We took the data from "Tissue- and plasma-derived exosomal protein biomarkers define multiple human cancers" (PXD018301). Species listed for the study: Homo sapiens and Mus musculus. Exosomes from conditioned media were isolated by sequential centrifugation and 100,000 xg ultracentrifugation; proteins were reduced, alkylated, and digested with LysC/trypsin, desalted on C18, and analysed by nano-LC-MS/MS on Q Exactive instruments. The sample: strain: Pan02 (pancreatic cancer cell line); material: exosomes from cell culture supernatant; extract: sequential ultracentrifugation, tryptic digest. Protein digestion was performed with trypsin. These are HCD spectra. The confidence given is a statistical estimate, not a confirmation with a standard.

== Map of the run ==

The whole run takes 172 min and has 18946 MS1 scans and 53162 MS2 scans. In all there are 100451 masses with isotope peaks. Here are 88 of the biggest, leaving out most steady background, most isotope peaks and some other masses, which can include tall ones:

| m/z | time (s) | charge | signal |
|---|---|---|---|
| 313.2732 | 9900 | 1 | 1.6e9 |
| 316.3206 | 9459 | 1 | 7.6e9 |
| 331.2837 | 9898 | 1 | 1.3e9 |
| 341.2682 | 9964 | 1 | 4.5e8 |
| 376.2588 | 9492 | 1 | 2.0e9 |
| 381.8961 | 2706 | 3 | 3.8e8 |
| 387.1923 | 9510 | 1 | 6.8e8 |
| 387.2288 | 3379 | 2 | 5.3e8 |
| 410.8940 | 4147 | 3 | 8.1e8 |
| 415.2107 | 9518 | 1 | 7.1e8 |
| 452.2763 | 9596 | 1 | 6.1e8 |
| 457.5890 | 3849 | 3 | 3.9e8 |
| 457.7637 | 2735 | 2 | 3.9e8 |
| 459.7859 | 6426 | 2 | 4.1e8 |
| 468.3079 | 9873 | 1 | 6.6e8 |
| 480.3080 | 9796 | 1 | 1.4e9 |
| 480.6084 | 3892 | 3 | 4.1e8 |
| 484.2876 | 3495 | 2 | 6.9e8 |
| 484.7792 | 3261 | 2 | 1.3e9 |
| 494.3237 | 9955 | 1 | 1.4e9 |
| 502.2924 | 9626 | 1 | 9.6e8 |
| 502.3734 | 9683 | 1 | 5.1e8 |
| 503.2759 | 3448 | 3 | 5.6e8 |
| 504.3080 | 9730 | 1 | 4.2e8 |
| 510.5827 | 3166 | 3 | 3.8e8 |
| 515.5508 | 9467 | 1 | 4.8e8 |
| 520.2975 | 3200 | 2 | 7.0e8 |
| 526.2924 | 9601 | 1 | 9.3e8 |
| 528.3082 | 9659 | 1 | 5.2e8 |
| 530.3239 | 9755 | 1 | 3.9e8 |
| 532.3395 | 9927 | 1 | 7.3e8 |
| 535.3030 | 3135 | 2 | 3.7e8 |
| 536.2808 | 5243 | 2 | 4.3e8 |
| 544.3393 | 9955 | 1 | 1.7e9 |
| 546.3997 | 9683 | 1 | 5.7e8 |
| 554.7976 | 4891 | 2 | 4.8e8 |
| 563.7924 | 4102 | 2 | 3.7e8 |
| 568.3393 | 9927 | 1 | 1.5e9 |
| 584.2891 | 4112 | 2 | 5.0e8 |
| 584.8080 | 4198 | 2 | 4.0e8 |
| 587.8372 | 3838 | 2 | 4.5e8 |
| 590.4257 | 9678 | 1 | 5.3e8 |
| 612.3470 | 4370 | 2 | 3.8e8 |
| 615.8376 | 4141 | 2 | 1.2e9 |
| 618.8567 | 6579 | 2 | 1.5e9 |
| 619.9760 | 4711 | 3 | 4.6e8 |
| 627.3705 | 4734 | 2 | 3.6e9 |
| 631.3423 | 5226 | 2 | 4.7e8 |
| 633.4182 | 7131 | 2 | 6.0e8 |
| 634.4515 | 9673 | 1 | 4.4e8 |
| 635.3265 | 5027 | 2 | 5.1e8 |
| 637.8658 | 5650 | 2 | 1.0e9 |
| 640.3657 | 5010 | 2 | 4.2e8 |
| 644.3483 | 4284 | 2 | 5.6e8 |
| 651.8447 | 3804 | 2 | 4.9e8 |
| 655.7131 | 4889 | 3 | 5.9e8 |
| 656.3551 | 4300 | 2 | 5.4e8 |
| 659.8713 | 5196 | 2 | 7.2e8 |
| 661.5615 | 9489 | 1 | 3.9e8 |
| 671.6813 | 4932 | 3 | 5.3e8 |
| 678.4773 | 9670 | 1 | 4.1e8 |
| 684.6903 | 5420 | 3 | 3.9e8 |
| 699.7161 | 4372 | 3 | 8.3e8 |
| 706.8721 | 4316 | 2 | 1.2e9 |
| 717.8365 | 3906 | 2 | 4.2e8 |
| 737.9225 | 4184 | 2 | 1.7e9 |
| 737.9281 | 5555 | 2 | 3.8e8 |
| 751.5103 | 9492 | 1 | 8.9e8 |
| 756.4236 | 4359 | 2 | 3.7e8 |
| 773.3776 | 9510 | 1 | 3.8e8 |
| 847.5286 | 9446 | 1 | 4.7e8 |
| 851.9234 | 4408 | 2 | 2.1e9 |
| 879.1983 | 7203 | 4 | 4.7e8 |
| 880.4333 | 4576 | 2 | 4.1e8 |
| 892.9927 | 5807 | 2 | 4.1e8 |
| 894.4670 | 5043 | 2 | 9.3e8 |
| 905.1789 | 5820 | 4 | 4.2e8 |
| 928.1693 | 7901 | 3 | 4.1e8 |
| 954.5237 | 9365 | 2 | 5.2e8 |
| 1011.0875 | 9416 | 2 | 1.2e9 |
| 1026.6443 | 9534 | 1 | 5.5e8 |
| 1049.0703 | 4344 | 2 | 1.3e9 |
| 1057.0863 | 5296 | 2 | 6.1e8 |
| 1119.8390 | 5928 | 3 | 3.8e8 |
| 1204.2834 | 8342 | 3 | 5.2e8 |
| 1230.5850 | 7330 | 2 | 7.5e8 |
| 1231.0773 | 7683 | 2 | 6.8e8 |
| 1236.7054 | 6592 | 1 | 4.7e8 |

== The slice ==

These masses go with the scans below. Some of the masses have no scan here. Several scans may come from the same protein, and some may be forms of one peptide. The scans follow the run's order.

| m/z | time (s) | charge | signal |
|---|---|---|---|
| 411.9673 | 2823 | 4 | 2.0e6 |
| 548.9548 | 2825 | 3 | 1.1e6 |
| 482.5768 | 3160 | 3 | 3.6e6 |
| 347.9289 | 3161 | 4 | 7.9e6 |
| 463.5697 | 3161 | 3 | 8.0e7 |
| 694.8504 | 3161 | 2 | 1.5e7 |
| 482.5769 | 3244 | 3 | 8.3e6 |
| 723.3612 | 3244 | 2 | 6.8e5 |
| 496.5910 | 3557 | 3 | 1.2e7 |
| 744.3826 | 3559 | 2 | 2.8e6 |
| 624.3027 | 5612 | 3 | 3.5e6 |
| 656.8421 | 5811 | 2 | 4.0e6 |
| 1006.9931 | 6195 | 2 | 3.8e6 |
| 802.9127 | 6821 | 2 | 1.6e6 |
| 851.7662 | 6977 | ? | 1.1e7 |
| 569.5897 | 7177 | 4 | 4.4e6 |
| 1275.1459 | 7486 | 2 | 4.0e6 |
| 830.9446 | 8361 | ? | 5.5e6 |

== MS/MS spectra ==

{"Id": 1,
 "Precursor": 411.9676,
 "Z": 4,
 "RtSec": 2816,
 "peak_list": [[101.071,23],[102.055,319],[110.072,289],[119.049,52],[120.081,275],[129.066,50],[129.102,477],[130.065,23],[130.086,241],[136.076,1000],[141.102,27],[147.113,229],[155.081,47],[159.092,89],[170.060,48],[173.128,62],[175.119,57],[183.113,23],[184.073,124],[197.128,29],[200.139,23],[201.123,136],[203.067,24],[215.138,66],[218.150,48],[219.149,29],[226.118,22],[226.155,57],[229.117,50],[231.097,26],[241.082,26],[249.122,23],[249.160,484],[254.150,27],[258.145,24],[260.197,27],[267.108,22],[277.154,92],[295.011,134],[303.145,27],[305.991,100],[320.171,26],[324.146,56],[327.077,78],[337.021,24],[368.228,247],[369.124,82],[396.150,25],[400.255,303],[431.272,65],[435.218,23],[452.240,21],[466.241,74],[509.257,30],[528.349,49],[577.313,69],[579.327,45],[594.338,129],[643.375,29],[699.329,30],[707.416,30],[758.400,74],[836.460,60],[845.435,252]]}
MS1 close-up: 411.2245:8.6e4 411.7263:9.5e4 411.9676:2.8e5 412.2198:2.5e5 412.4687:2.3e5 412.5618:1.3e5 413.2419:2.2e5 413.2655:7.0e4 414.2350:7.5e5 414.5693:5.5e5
Fragment matches: y1 +K at 147.113 | y3 +RQ at 431.272 | y4 +Y at 594.338 | y5 +I at 707.416 | y6 +E at 836.460 | b3 +KWH at 452.240 | y1-H2O at 129.102 | y1-NH3 at 130.086 | y2-NH3 at 258.145 | y4-NH3 at 577.313 | b3-NH3 at 435.218 | int(HEE) at 396.150 | imm(Q) at 101.071 | imm(E) at 102.055 | imm(H) at 110.072 | imm(Y) at 136.076 | imm(W) at 159.092
Best candidate: KWHEEVEIYRQK, probability 98%
Source protein: Apolipoprotein A-I (APOA1, P15497, Bos taurus), a common contaminant

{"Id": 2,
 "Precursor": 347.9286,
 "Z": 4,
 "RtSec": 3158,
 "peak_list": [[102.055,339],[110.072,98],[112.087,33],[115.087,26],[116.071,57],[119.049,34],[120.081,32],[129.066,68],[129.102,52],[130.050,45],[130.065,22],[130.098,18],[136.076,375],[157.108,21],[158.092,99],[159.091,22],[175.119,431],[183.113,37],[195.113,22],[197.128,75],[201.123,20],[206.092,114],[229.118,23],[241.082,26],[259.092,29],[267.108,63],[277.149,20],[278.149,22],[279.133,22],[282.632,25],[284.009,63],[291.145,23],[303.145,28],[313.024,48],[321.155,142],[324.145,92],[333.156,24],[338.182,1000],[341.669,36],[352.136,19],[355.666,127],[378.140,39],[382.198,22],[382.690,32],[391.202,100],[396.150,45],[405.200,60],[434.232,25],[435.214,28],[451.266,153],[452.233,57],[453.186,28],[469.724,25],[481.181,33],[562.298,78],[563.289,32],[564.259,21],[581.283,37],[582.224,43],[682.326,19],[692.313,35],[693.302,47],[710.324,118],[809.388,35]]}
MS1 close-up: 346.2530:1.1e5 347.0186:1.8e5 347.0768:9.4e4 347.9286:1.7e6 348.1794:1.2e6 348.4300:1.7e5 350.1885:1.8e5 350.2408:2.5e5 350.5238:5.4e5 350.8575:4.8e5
Relative to scan 1, this peptide measures about 256.16 Da lighter. Shifted by that mass: scan 1's y3 to 175.119 (y1 here), y4 to 338.182 (y2 here), y5 to 451.266 (y3 here).
Fragment matches: y1 +R at 175.119 | y2 +Y at 338.182 | y3 +I at 451.266 | b2++ +KW at 158.092 | b4 +HE at 581.283 | b4++ at 291.145 | b5 +E at 710.324 | b5++ at 355.666 | b6 +V at 809.388 | b6++ at 405.200 | b7++ +E at 469.724 | y1-H2O at 157.108 | y2-NH3 at 321.155 | y4-H2O at 562.298 | b3-H2O at 434.232 | b3-NH3 at 435.214 | b4-NH3 at 564.259 | b4-NH3++ at 282.632 | b5-H2O at 692.313 | b5-NH3 at 693.302 | a5 at 682.326 | int(EV-CO) at 201.123 | int(EV) at 229.118 | int(EE-H2O) at 241.082 | int(EE) at 259.092 | int(HE) at 267.108 | int(WH) at 324.145 | int(HEE-H2O) at 378.140 | int(HEE) at 396.150 | int(WHE) at 453.186 | imm(E) at 102.055 | imm(H) at 110.072 | imm(R-NH3) at 112.087 | imm(Y) at 136.076 | imm(W) at 159.091
Best candidate: KWHEEVEIYR, probability 99%
Source protein: Apolipoprotein A-I (APOA1, P15497, Bos taurus), a common contaminant

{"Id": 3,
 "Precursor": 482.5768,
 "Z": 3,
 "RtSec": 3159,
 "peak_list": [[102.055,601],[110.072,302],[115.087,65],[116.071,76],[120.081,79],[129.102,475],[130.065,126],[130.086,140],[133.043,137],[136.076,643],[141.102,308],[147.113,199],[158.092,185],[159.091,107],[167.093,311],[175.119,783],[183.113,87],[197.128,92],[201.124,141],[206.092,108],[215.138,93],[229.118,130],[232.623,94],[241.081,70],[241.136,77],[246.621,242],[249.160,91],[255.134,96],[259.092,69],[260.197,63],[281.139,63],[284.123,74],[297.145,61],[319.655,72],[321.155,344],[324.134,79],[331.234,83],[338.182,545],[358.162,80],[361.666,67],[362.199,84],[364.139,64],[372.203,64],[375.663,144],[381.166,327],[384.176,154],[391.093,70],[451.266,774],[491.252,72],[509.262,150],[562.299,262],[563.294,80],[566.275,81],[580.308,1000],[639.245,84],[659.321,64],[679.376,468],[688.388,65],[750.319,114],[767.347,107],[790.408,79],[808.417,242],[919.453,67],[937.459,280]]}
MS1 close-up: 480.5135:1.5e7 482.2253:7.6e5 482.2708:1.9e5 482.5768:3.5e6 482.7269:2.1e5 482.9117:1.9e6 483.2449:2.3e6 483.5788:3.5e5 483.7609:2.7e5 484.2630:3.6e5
Fragment matches: y1 +R at 175.119 | y2 +Y at 338.182 | y3 +I at 451.266 | y4 +E at 580.308 | y5 +V at 679.376 | y6 +E at 808.417 | y7 +E at 937.459 | b2 +[Carbamidomethyl]-KW at 372.203 | b3 +H at 509.262 | b3++ at 255.134 | b4++ +E at 319.655 | b5 +E at 767.347 | b5++ at 384.176 | y1-NH3 at 158.092 | y2-NH3 at 321.155 | y4-H2O at 562.299 | y6-H2O at 790.408 | y7-H2O at 919.453 | b3-H2O at 491.252 | b3-NH3++ at 246.621 | b5-NH3 at 750.319 | b5-NH3++ at 375.663 | int(EV-CO) at 201.124 | int(EV) at 229.118 | int(EE-H2O) at 241.081 | int(EE) at 259.092 | int(EEV) at 358.162 | imm(E) at 102.055 | imm(H) at 110.072 | imm(Y) at 136.076 | imm(W) at 159.091
Best candidate: [Carbamidomethyl]-KWHEEVEIYR, probability 45%; alternatively KWH[Carbamidomethyl]EEVEIYR, probability 25%; alternatively another sequence or form, probability 30%
Source protein: Apolipoprotein A-I (APOA1, P15497, Bos taurus), a common contaminant, if the peptide is right

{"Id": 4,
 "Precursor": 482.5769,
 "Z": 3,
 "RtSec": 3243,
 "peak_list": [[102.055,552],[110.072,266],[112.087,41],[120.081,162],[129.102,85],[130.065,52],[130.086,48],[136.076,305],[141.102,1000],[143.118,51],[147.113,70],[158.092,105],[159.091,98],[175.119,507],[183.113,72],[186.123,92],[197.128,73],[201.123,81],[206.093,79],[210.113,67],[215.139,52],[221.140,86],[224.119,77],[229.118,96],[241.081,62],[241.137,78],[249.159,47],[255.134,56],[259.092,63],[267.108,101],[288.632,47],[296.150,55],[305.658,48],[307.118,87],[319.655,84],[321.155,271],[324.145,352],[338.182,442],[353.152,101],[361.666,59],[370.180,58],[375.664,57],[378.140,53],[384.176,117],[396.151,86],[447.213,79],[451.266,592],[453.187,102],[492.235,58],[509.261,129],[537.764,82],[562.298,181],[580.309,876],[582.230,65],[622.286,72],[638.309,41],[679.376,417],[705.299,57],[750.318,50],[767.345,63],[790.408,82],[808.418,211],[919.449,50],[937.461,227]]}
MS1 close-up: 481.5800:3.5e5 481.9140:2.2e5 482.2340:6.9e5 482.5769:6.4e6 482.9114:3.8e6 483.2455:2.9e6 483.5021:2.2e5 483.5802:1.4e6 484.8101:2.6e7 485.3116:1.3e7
Against scan 2, the neutral mass is about 57.02 Da heavier. The peaks in common include scan 2's y1, y2 and y3. Shifted by that mass, divided by the ion's charge: scan 2's b4 to 638.309, b4++ to 319.655, b5 to 767.345, b5++ to 384.176.
Fragment matches: y1 +R at 175.119 | y2 +Y at 338.182 | y3 +I at 451.266 | y4 +E at 580.309 | y5 +V at 679.376 | y6 +E at 808.418 | y7 +E at 937.461 | y8++ +H at 537.764 | b1 +[Carbamidomethyl]-K at 186.123 | b3 +WH at 509.261 | b3++ at 255.134 | b4 +E at 638.309 | b4++ at 319.655 | b5 +E at 767.345 | b5++ at 384.176 | y1-NH3 at 158.092 | y2-NH3 at 321.155 | y4-H2O at 562.298 | y6-H2O at 790.408 | y7-H2O at 919.449 | y9-NH3++ at 622.286 | b3-NH3 at 492.235 | b5-NH3 at 750.318 | b5-NH3++ at 375.664 | int(EV-CO) at 201.123 | int(EV) at 229.118 | int(EE-H2O) at 241.081 | int(EE) at 259.092 | int(HE) at 267.108 | int(WH-CO) at 296.150 | int(WH) at 324.145 | int(HEE-H2O) at 378.140 | int(HEE) at 396.151 | int(WHE) at 453.187 | int(WHEE) at 582.230 | imm(E) at 102.055 | imm(H) at 110.072 | imm(R-NH3) at 112.087 | imm(Y) at 136.076 | imm(W) at 159.091
Best candidate: [Carbamidomethyl]-KWHEEVEIYR, probability 90%
Source protein: Apolipoprotein A-I (APOA1, P15497, Bos taurus), a common contaminant

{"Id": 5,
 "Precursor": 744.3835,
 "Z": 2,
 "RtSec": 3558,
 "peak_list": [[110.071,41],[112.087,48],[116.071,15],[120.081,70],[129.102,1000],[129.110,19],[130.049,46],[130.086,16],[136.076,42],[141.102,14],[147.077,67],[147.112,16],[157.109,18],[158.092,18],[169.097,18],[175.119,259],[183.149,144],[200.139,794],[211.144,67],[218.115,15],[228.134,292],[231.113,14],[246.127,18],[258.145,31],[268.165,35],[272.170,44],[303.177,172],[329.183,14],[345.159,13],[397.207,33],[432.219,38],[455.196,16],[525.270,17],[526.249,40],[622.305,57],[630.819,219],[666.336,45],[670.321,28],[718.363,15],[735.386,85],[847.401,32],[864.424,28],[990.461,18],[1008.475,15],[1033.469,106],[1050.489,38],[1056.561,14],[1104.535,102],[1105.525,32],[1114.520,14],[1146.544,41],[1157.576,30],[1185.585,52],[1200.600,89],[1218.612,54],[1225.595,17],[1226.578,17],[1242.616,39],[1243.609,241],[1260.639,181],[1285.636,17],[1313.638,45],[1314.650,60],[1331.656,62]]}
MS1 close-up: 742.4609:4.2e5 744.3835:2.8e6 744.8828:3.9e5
Fragment matches: y1 +R at 175.119 | y3 +GA at 303.177 | y4 +E at 432.219 | y6 +FR at 735.386 | y7 +E at 864.424 | y9 +GE at 1050.489 | y11 +PL at 1260.639 | y11++ at 630.819 | y12 +A at 1331.656 | y12++ at 666.336 | b2 +[Carbamidomethyl]-VA at 228.134 | b9 at 1056.561 | b10 +E at 1185.585 | b11 +G at 1242.616 | b12 +A at 1313.638 | y1-H2O at 157.109 | y1-NH3 at 158.092 | y6-NH3 at 718.363 | y7-NH3 at 847.401 | y9-NH3 at 1033.469 | y10-NH3 at 1146.544 | y11-NH3 at 1243.609 | y11-NH3++ at 622.305 | y12-NH3 at 1314.650 | b11-NH3 at 1225.595 | a1 at 129.102 | a2 at 200.139 | int(AP-CO) at 141.102 | int(AP) at 169.097 | int(PL-CO) at 183.149 | int(PL) at 211.144 | int(PLG) at 268.165 | int(PLGE) at 397.207 | int(PLGEE) at 526.249 | imm(R-NH3) at 112.087 | imm(F) at 120.081
Best candidate: [Carbamidomethyl]-VAPLGEEFREGAR, probability 85%; alternatively another sequence or form, probability 15%
Source protein: Apolipoprotein A-I (APOA1, P15497, Bos taurus), a common contaminant

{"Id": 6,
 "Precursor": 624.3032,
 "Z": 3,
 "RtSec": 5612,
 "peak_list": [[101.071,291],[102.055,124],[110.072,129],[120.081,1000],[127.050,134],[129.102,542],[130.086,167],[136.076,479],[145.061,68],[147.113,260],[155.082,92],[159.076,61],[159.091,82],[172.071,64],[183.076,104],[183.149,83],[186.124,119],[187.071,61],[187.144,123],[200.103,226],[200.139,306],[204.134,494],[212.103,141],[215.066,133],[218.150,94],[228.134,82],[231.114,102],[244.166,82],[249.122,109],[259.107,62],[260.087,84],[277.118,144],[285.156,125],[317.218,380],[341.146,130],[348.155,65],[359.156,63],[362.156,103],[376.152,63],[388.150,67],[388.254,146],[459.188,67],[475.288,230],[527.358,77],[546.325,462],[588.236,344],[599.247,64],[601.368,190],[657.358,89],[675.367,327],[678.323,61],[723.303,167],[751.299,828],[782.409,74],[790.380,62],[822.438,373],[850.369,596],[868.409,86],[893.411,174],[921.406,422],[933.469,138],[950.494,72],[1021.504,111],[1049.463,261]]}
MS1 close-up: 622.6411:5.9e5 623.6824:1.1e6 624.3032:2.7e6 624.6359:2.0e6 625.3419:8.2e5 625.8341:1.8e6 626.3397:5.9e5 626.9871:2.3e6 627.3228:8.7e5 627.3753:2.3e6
Fragment matches: y1 +K at 147.113 | y2 +G at 204.134 | y3 +L at 317.218 | y4 +A at 388.254 | y5 +S at 475.288 | y6 +A at 546.325 | y7 +E at 675.367 | y8 +F at 822.438 | y9 +Q at 950.494 | b2 +[Carbamidomethyl]-DS at 260.087 | b5 +GRD at 588.236 | b6 +Y at 751.299 | b6++ at 376.152 | b7 +V at 850.369 | b8 +A at 921.406 | b9 +Q at 1049.463 | y1-H2O at 129.102 | y1-NH3 at 130.086 | y2-H2O at 186.124 | y7-H2O at 657.358 | y9-NH3 at 933.469 | a1 at 145.061 | a6 at 723.303 | a8 at 893.411 | int(AS) at 159.076 | int(AQ) at 200.103 | int(FE-CO) at 249.122 | int(FE-H2O) at 259.107 | int(FE) at 277.118 | int(FEA) at 348.155 | int(EASA) at 359.156 | imm(Q) at 101.071 | imm(E) at 102.055 | imm(F) at 120.081 | imm(Y) at 136.076
Best candidate: [Carbamidomethyl]-DSGRDYVAQFEASALGK, probability 60%; alternatively D[Carbamidomethyl]SGRDYVAQFEASALGK, probability 10%; alternatively another sequence or form, probability 30%
Source protein: Apolipoprotein A-I (APOA1, P15497, Bos taurus), a common contaminant, if the peptide is right

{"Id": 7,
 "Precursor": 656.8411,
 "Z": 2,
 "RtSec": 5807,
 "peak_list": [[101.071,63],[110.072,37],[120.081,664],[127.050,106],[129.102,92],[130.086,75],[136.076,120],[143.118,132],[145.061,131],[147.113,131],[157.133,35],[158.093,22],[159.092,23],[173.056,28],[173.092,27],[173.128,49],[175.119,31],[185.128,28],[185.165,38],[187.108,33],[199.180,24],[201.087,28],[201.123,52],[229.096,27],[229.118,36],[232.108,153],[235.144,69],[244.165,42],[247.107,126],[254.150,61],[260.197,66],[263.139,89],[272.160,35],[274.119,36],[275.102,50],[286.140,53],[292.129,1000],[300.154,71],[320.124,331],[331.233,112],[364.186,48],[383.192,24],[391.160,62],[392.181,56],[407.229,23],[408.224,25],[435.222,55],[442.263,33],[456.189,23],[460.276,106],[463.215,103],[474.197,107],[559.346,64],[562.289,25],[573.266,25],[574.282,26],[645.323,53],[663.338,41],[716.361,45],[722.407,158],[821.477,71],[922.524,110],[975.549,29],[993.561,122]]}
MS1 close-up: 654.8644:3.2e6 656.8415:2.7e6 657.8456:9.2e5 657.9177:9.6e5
Fragment matches: y1 +K at 147.113 | y2 +I at 260.197 | y3 +A at 331.233 | y4 +E at 460.276 | y5 +V at 559.346 | y6 +Y at 722.407 | y7 +V at 821.477 | y8 +T at 922.524 | y9 +A at 993.561 | b1 +[Carbamidomethyl]-D at 173.056 | b2 +F at 320.124 | b3 +A at 391.160 | y1-H2O at 129.102 | y1-NH3 at 130.086 | y4-H2O at 442.263 | y9-H2O at 975.549 | b4-H2O at 474.197 | b5-H2O at 573.266 | a1 at 145.061 | a2 at 292.129 | int(AI-CO) at 157.133 | int(AT) at 173.092 | int(TV-CO) at 173.128 | int(AI) at 185.128 | int(EA) at 201.087 | int(TV) at 201.123 | int(VE) at 229.118 | int(VY-CO) at 235.144 | int(ATV-H2O) at 254.150 | int(VY) at 263.139 | int(ATV) at 272.160 | int(VEA) at 300.154 | int(TVY) at 364.186 | int(YVE) at 392.181 | int(ATVY) at 435.222 | int(YVEA) at 463.215 | imm(F) at 120.081 | imm(Y) at 136.076
Best candidate: [Carbamidomethyl]-DFATVYVEAIK, probability 65%; alternatively D[Carbamidomethyl]FATVYVEAIK, probability 20%
Source protein: Apolipoprotein A-I (APOA1, P15497, Bos taurus), a common contaminant

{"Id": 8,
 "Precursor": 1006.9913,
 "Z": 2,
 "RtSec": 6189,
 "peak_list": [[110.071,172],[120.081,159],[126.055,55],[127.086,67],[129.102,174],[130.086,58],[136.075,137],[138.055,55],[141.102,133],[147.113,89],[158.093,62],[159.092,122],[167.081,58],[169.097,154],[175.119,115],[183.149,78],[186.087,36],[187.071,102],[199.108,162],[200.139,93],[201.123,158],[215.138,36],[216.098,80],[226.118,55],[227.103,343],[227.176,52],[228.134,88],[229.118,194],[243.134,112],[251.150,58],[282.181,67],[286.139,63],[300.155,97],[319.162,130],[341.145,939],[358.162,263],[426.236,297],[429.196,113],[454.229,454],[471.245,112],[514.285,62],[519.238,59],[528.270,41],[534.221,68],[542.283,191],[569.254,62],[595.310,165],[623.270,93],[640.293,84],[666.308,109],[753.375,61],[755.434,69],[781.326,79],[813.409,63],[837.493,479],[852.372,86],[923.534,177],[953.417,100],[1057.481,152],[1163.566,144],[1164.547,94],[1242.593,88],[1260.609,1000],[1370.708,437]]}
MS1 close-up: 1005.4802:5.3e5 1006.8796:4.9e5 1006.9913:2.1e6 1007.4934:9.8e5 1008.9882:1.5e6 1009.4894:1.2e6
Fragment matches: y1 +K at 147.113 | y2 +D[Carbamidomethyl] at 319.162 | y4 +AE at 519.238 | y5 +F at 666.308 | y7 +AD at 852.372 | y8 +T at 953.417 | y10 +PL at 1163.566 | y11 +P at 1260.609 | b2 +DA at 187.071 | b3 +I at 300.155 | b6 +PEN at 640.293 | b7 +L at 753.375 | y1-H2O at 129.102 | y1-NH3 at 130.086 | y11-H2O at 1242.593 | b6-NH3 at 623.270 | int(AIP) at 282.181 | int(PEN) at 341.145 | int(IPEN) at 454.229 | int(PPLTAD) at 595.310 | imm(F) at 120.081
Best candidate: DAIPENLPPLTADFAED[Carbamidomethyl]K, probability 70%; alternatively another sequence or form, probability 30%
Source protein: Albumin (ALB, P02769, Bos taurus), a common contaminant, if the peptide is right

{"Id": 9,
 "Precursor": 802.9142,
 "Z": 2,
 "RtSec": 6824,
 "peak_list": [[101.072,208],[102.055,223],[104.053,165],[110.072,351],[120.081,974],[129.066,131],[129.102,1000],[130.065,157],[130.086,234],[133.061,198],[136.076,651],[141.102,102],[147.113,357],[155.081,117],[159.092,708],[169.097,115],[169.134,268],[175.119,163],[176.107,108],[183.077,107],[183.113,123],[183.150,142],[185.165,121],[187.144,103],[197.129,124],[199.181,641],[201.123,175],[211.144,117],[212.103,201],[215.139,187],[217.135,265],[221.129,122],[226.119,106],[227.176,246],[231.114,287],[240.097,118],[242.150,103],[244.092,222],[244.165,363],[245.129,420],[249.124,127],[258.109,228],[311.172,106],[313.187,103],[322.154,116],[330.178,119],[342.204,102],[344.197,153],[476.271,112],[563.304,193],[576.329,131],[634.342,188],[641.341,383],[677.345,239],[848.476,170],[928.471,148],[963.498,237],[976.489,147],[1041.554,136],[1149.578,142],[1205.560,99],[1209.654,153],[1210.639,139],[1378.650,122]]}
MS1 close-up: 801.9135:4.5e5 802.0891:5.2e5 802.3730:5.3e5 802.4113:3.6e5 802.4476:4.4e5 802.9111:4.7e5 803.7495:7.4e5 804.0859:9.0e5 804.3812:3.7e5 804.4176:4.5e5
Fragment matches: y1 +K at 147.113 | y4 +TLS[Formyl] at 476.271 | y5 +S at 563.304 | y6 +A at 634.342 | y8 +TL at 848.476 | y9 +D at 963.498 | y10 +W at 1149.578 | y12 +DN at 1378.650 | b2 +LL at 227.176 | b3 +D at 342.204 | y1-H2O at 129.102 | y1-NH3 at 130.086 | a2 at 199.181 | imm(W) at 159.092
Best candidate: LLDNWDTLASTLS[Formyl]K, probability 65%; alternatively LLDNWDTLAST[Formyl]LSK, probability 20%; alternatively another sequence or form, probability 15%
Source protein: Apolipoprotein A-I (APOA1, P15497, Bos taurus), a common contaminant

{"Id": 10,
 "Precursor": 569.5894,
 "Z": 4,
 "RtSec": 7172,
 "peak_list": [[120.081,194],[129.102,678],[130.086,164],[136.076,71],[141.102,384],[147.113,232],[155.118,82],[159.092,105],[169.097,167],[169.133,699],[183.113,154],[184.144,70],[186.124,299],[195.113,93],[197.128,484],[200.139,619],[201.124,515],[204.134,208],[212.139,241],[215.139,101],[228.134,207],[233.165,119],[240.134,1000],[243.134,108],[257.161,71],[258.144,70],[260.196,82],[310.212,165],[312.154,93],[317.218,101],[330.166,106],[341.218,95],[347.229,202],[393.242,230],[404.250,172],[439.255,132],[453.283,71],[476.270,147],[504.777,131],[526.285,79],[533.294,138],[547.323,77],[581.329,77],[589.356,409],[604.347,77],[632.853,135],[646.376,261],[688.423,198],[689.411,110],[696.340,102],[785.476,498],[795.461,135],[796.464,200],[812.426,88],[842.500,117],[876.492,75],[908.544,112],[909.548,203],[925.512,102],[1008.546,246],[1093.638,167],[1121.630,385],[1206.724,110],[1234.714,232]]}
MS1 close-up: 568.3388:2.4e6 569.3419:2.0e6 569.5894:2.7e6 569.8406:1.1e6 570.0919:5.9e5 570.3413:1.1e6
Fragment matches: y1 +K at 147.113 | y2 +L at 260.196 | y3 +S at 347.229 | y4 +E at 476.270 | y5 +L at 589.356 | y6 +V at 688.423 | y7 +P at 785.476 | y7++ at 393.242 | b2 +[Carbamidomethyl]-AK at 257.161 | b4 +PV at 453.283 | b10++ at 604.347 | b11++ +G at 632.853 | y1-H2O at 129.102 | y1-NH3 at 130.086 | b2-NH3 at 240.134 | b2-H2O++ at 120.081 | b3-NH3++ at 169.097 | int(PVL) at 310.212 | int(LES-H2O) at 312.154 | int(LES) at 330.166 | int(PVLE) at 439.255 | int(PVLES) at 526.285
Best candidate: [Carbamidomethyl]-AKPVLEDLRQGLLPVLESLK, probability 60%; alternatively AK[Carbamidomethyl]PVLEDLRQGLLPVLESLK, probability 10%; alternatively another sequence or form, probability 30%
Source protein: Apolipoprotein A-I (APOA1, P15497, Bos taurus), a common contaminant, if the peptide is right

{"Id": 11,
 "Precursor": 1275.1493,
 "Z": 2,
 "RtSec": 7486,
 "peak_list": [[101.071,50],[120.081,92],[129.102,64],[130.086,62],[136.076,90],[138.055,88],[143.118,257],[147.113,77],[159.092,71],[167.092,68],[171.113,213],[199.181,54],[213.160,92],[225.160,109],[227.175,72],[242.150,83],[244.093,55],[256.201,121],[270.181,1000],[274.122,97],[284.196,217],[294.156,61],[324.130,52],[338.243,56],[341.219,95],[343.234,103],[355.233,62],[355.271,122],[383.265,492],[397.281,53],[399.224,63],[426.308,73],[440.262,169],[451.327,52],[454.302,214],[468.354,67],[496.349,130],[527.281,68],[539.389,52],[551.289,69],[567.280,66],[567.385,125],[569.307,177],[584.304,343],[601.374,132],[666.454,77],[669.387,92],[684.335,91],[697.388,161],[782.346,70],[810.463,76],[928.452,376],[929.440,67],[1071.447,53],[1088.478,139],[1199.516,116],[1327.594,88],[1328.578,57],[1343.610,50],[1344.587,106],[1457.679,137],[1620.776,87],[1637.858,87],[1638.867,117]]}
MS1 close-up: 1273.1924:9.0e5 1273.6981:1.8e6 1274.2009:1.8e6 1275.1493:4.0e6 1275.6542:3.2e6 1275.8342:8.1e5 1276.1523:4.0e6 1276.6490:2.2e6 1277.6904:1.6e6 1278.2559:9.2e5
Fragment matches: y1 +K at 147.113 | y3 +H[Carbamidomethyl]V at 440.262 | y4 +E at 569.307 | y5 +D at 684.335 | y7 +PF at 928.452 | y8 +C[Carbamidomethyl] at 1088.478 | y10 +QQ at 1344.587 | y11 +L at 1457.679 | b2 +GL at 171.113 | b3 +V at 270.181 | b4 +L at 383.265 | b5 +I at 496.349 | b6 +A at 567.385 | y1-H2O at 129.102 | y1-NH3 at 130.086 | y4-H2O at 551.289 | y8-NH3 at 1071.447 | y9-NH3 at 1199.516 | a2 at 143.118 | a4 at 355.271 | a5 at 468.354 | a6 at 539.389 | int(LI-CO) at 199.181 | int(LV) at 213.160 | int(LI) at 227.175 | int(LQ) at 242.150 | int(H[Carbamidomethyl]V) at 294.156 | int(EH[Carbamidomethyl]) at 324.130 | int(VLIA) at 397.281 | int(PFDEH[Carbamidomethyl]V) at 782.346 | imm(Q) at 101.071 | imm(F) at 120.081 | imm(Y) at 136.076
Best candidate: GLVLIAFSQYLQQC[Carbamidomethyl]PFDEH[Carbamidomethyl]VK, probability 70%; alternatively another sequence or form, probability 30%
Source protein: Albumin (ALB, P02769, Bos taurus), a common contaminant, if the peptide is right

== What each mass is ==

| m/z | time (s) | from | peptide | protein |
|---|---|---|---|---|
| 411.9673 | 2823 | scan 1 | KWHEEVEIYRQK | APOA1 of Bos taurus, a contaminant |
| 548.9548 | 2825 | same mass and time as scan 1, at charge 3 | KWHEEVEIYRQK | APOA1 of Bos taurus, a contaminant |
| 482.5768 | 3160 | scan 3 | [Carbamidomethyl]-KWHEEVEIYR (only a guess) | APOA1 of Bos taurus, a contaminant, if the peptide is right |
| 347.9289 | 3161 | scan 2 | KWHEEVEIYR | APOA1 of Bos taurus, a contaminant |
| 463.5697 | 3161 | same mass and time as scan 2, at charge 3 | KWHEEVEIYR | APOA1 of Bos taurus, a contaminant |
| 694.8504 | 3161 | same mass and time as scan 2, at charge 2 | KWHEEVEIYR | APOA1 of Bos taurus, a contaminant |
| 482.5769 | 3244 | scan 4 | [Carbamidomethyl]-KWHEEVEIYR | APOA1 of Bos taurus, a contaminant |
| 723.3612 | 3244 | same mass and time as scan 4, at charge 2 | [Carbamidomethyl]-KWHEEVEIYR | APOA1 of Bos taurus, a contaminant |
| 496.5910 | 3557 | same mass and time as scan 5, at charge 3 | [Carbamidomethyl]-VAPLGEEFREGAR | APOA1 of Bos taurus, a contaminant |
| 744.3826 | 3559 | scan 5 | [Carbamidomethyl]-VAPLGEEFREGAR | APOA1 of Bos taurus, a contaminant |
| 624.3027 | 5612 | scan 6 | [Carbamidomethyl]-DSGRDYVAQFEASALGK (uncertain) | APOA1 of Bos taurus, a contaminant, if the peptide is right |
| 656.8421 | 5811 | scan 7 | [Carbamidomethyl]-DFATVYVEAIK (site uncertain) | APOA1 of Bos taurus, a contaminant |
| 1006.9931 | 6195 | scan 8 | DAIPENLPPLTADFAED[Carbamidomethyl]K (uncertain) | ALB of Bos taurus, a contaminant, if the peptide is right |
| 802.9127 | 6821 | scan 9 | LLDNWDTLASTLS[Formyl]K (site uncertain) | APOA1 of Bos taurus, a contaminant |
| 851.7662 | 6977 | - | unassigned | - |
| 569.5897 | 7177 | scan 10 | [Carbamidomethyl]-AKPVLEDLRQGLLPVLESLK (uncertain) | APOA1 of Bos taurus, a contaminant, if the peptide is right |
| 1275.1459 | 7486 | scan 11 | GLVLIAFSQYLQQC[Carbamidomethyl]PFDEH[Carbamidomethyl]VK (uncertain) | ALB of Bos taurus, a contaminant, if the peptide is right |
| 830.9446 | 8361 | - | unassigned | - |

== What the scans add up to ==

- Scans 1, 2, 4, 5, 7 and 9: 5 peptides of Apolipoprotein A-I (APOA1, P15497, Bos taurus), a common contaminant. These scans cover residues 36-46, 69-82 and 130-154 of its 265 residues. Scans 3, 6 and 10 may belong here too.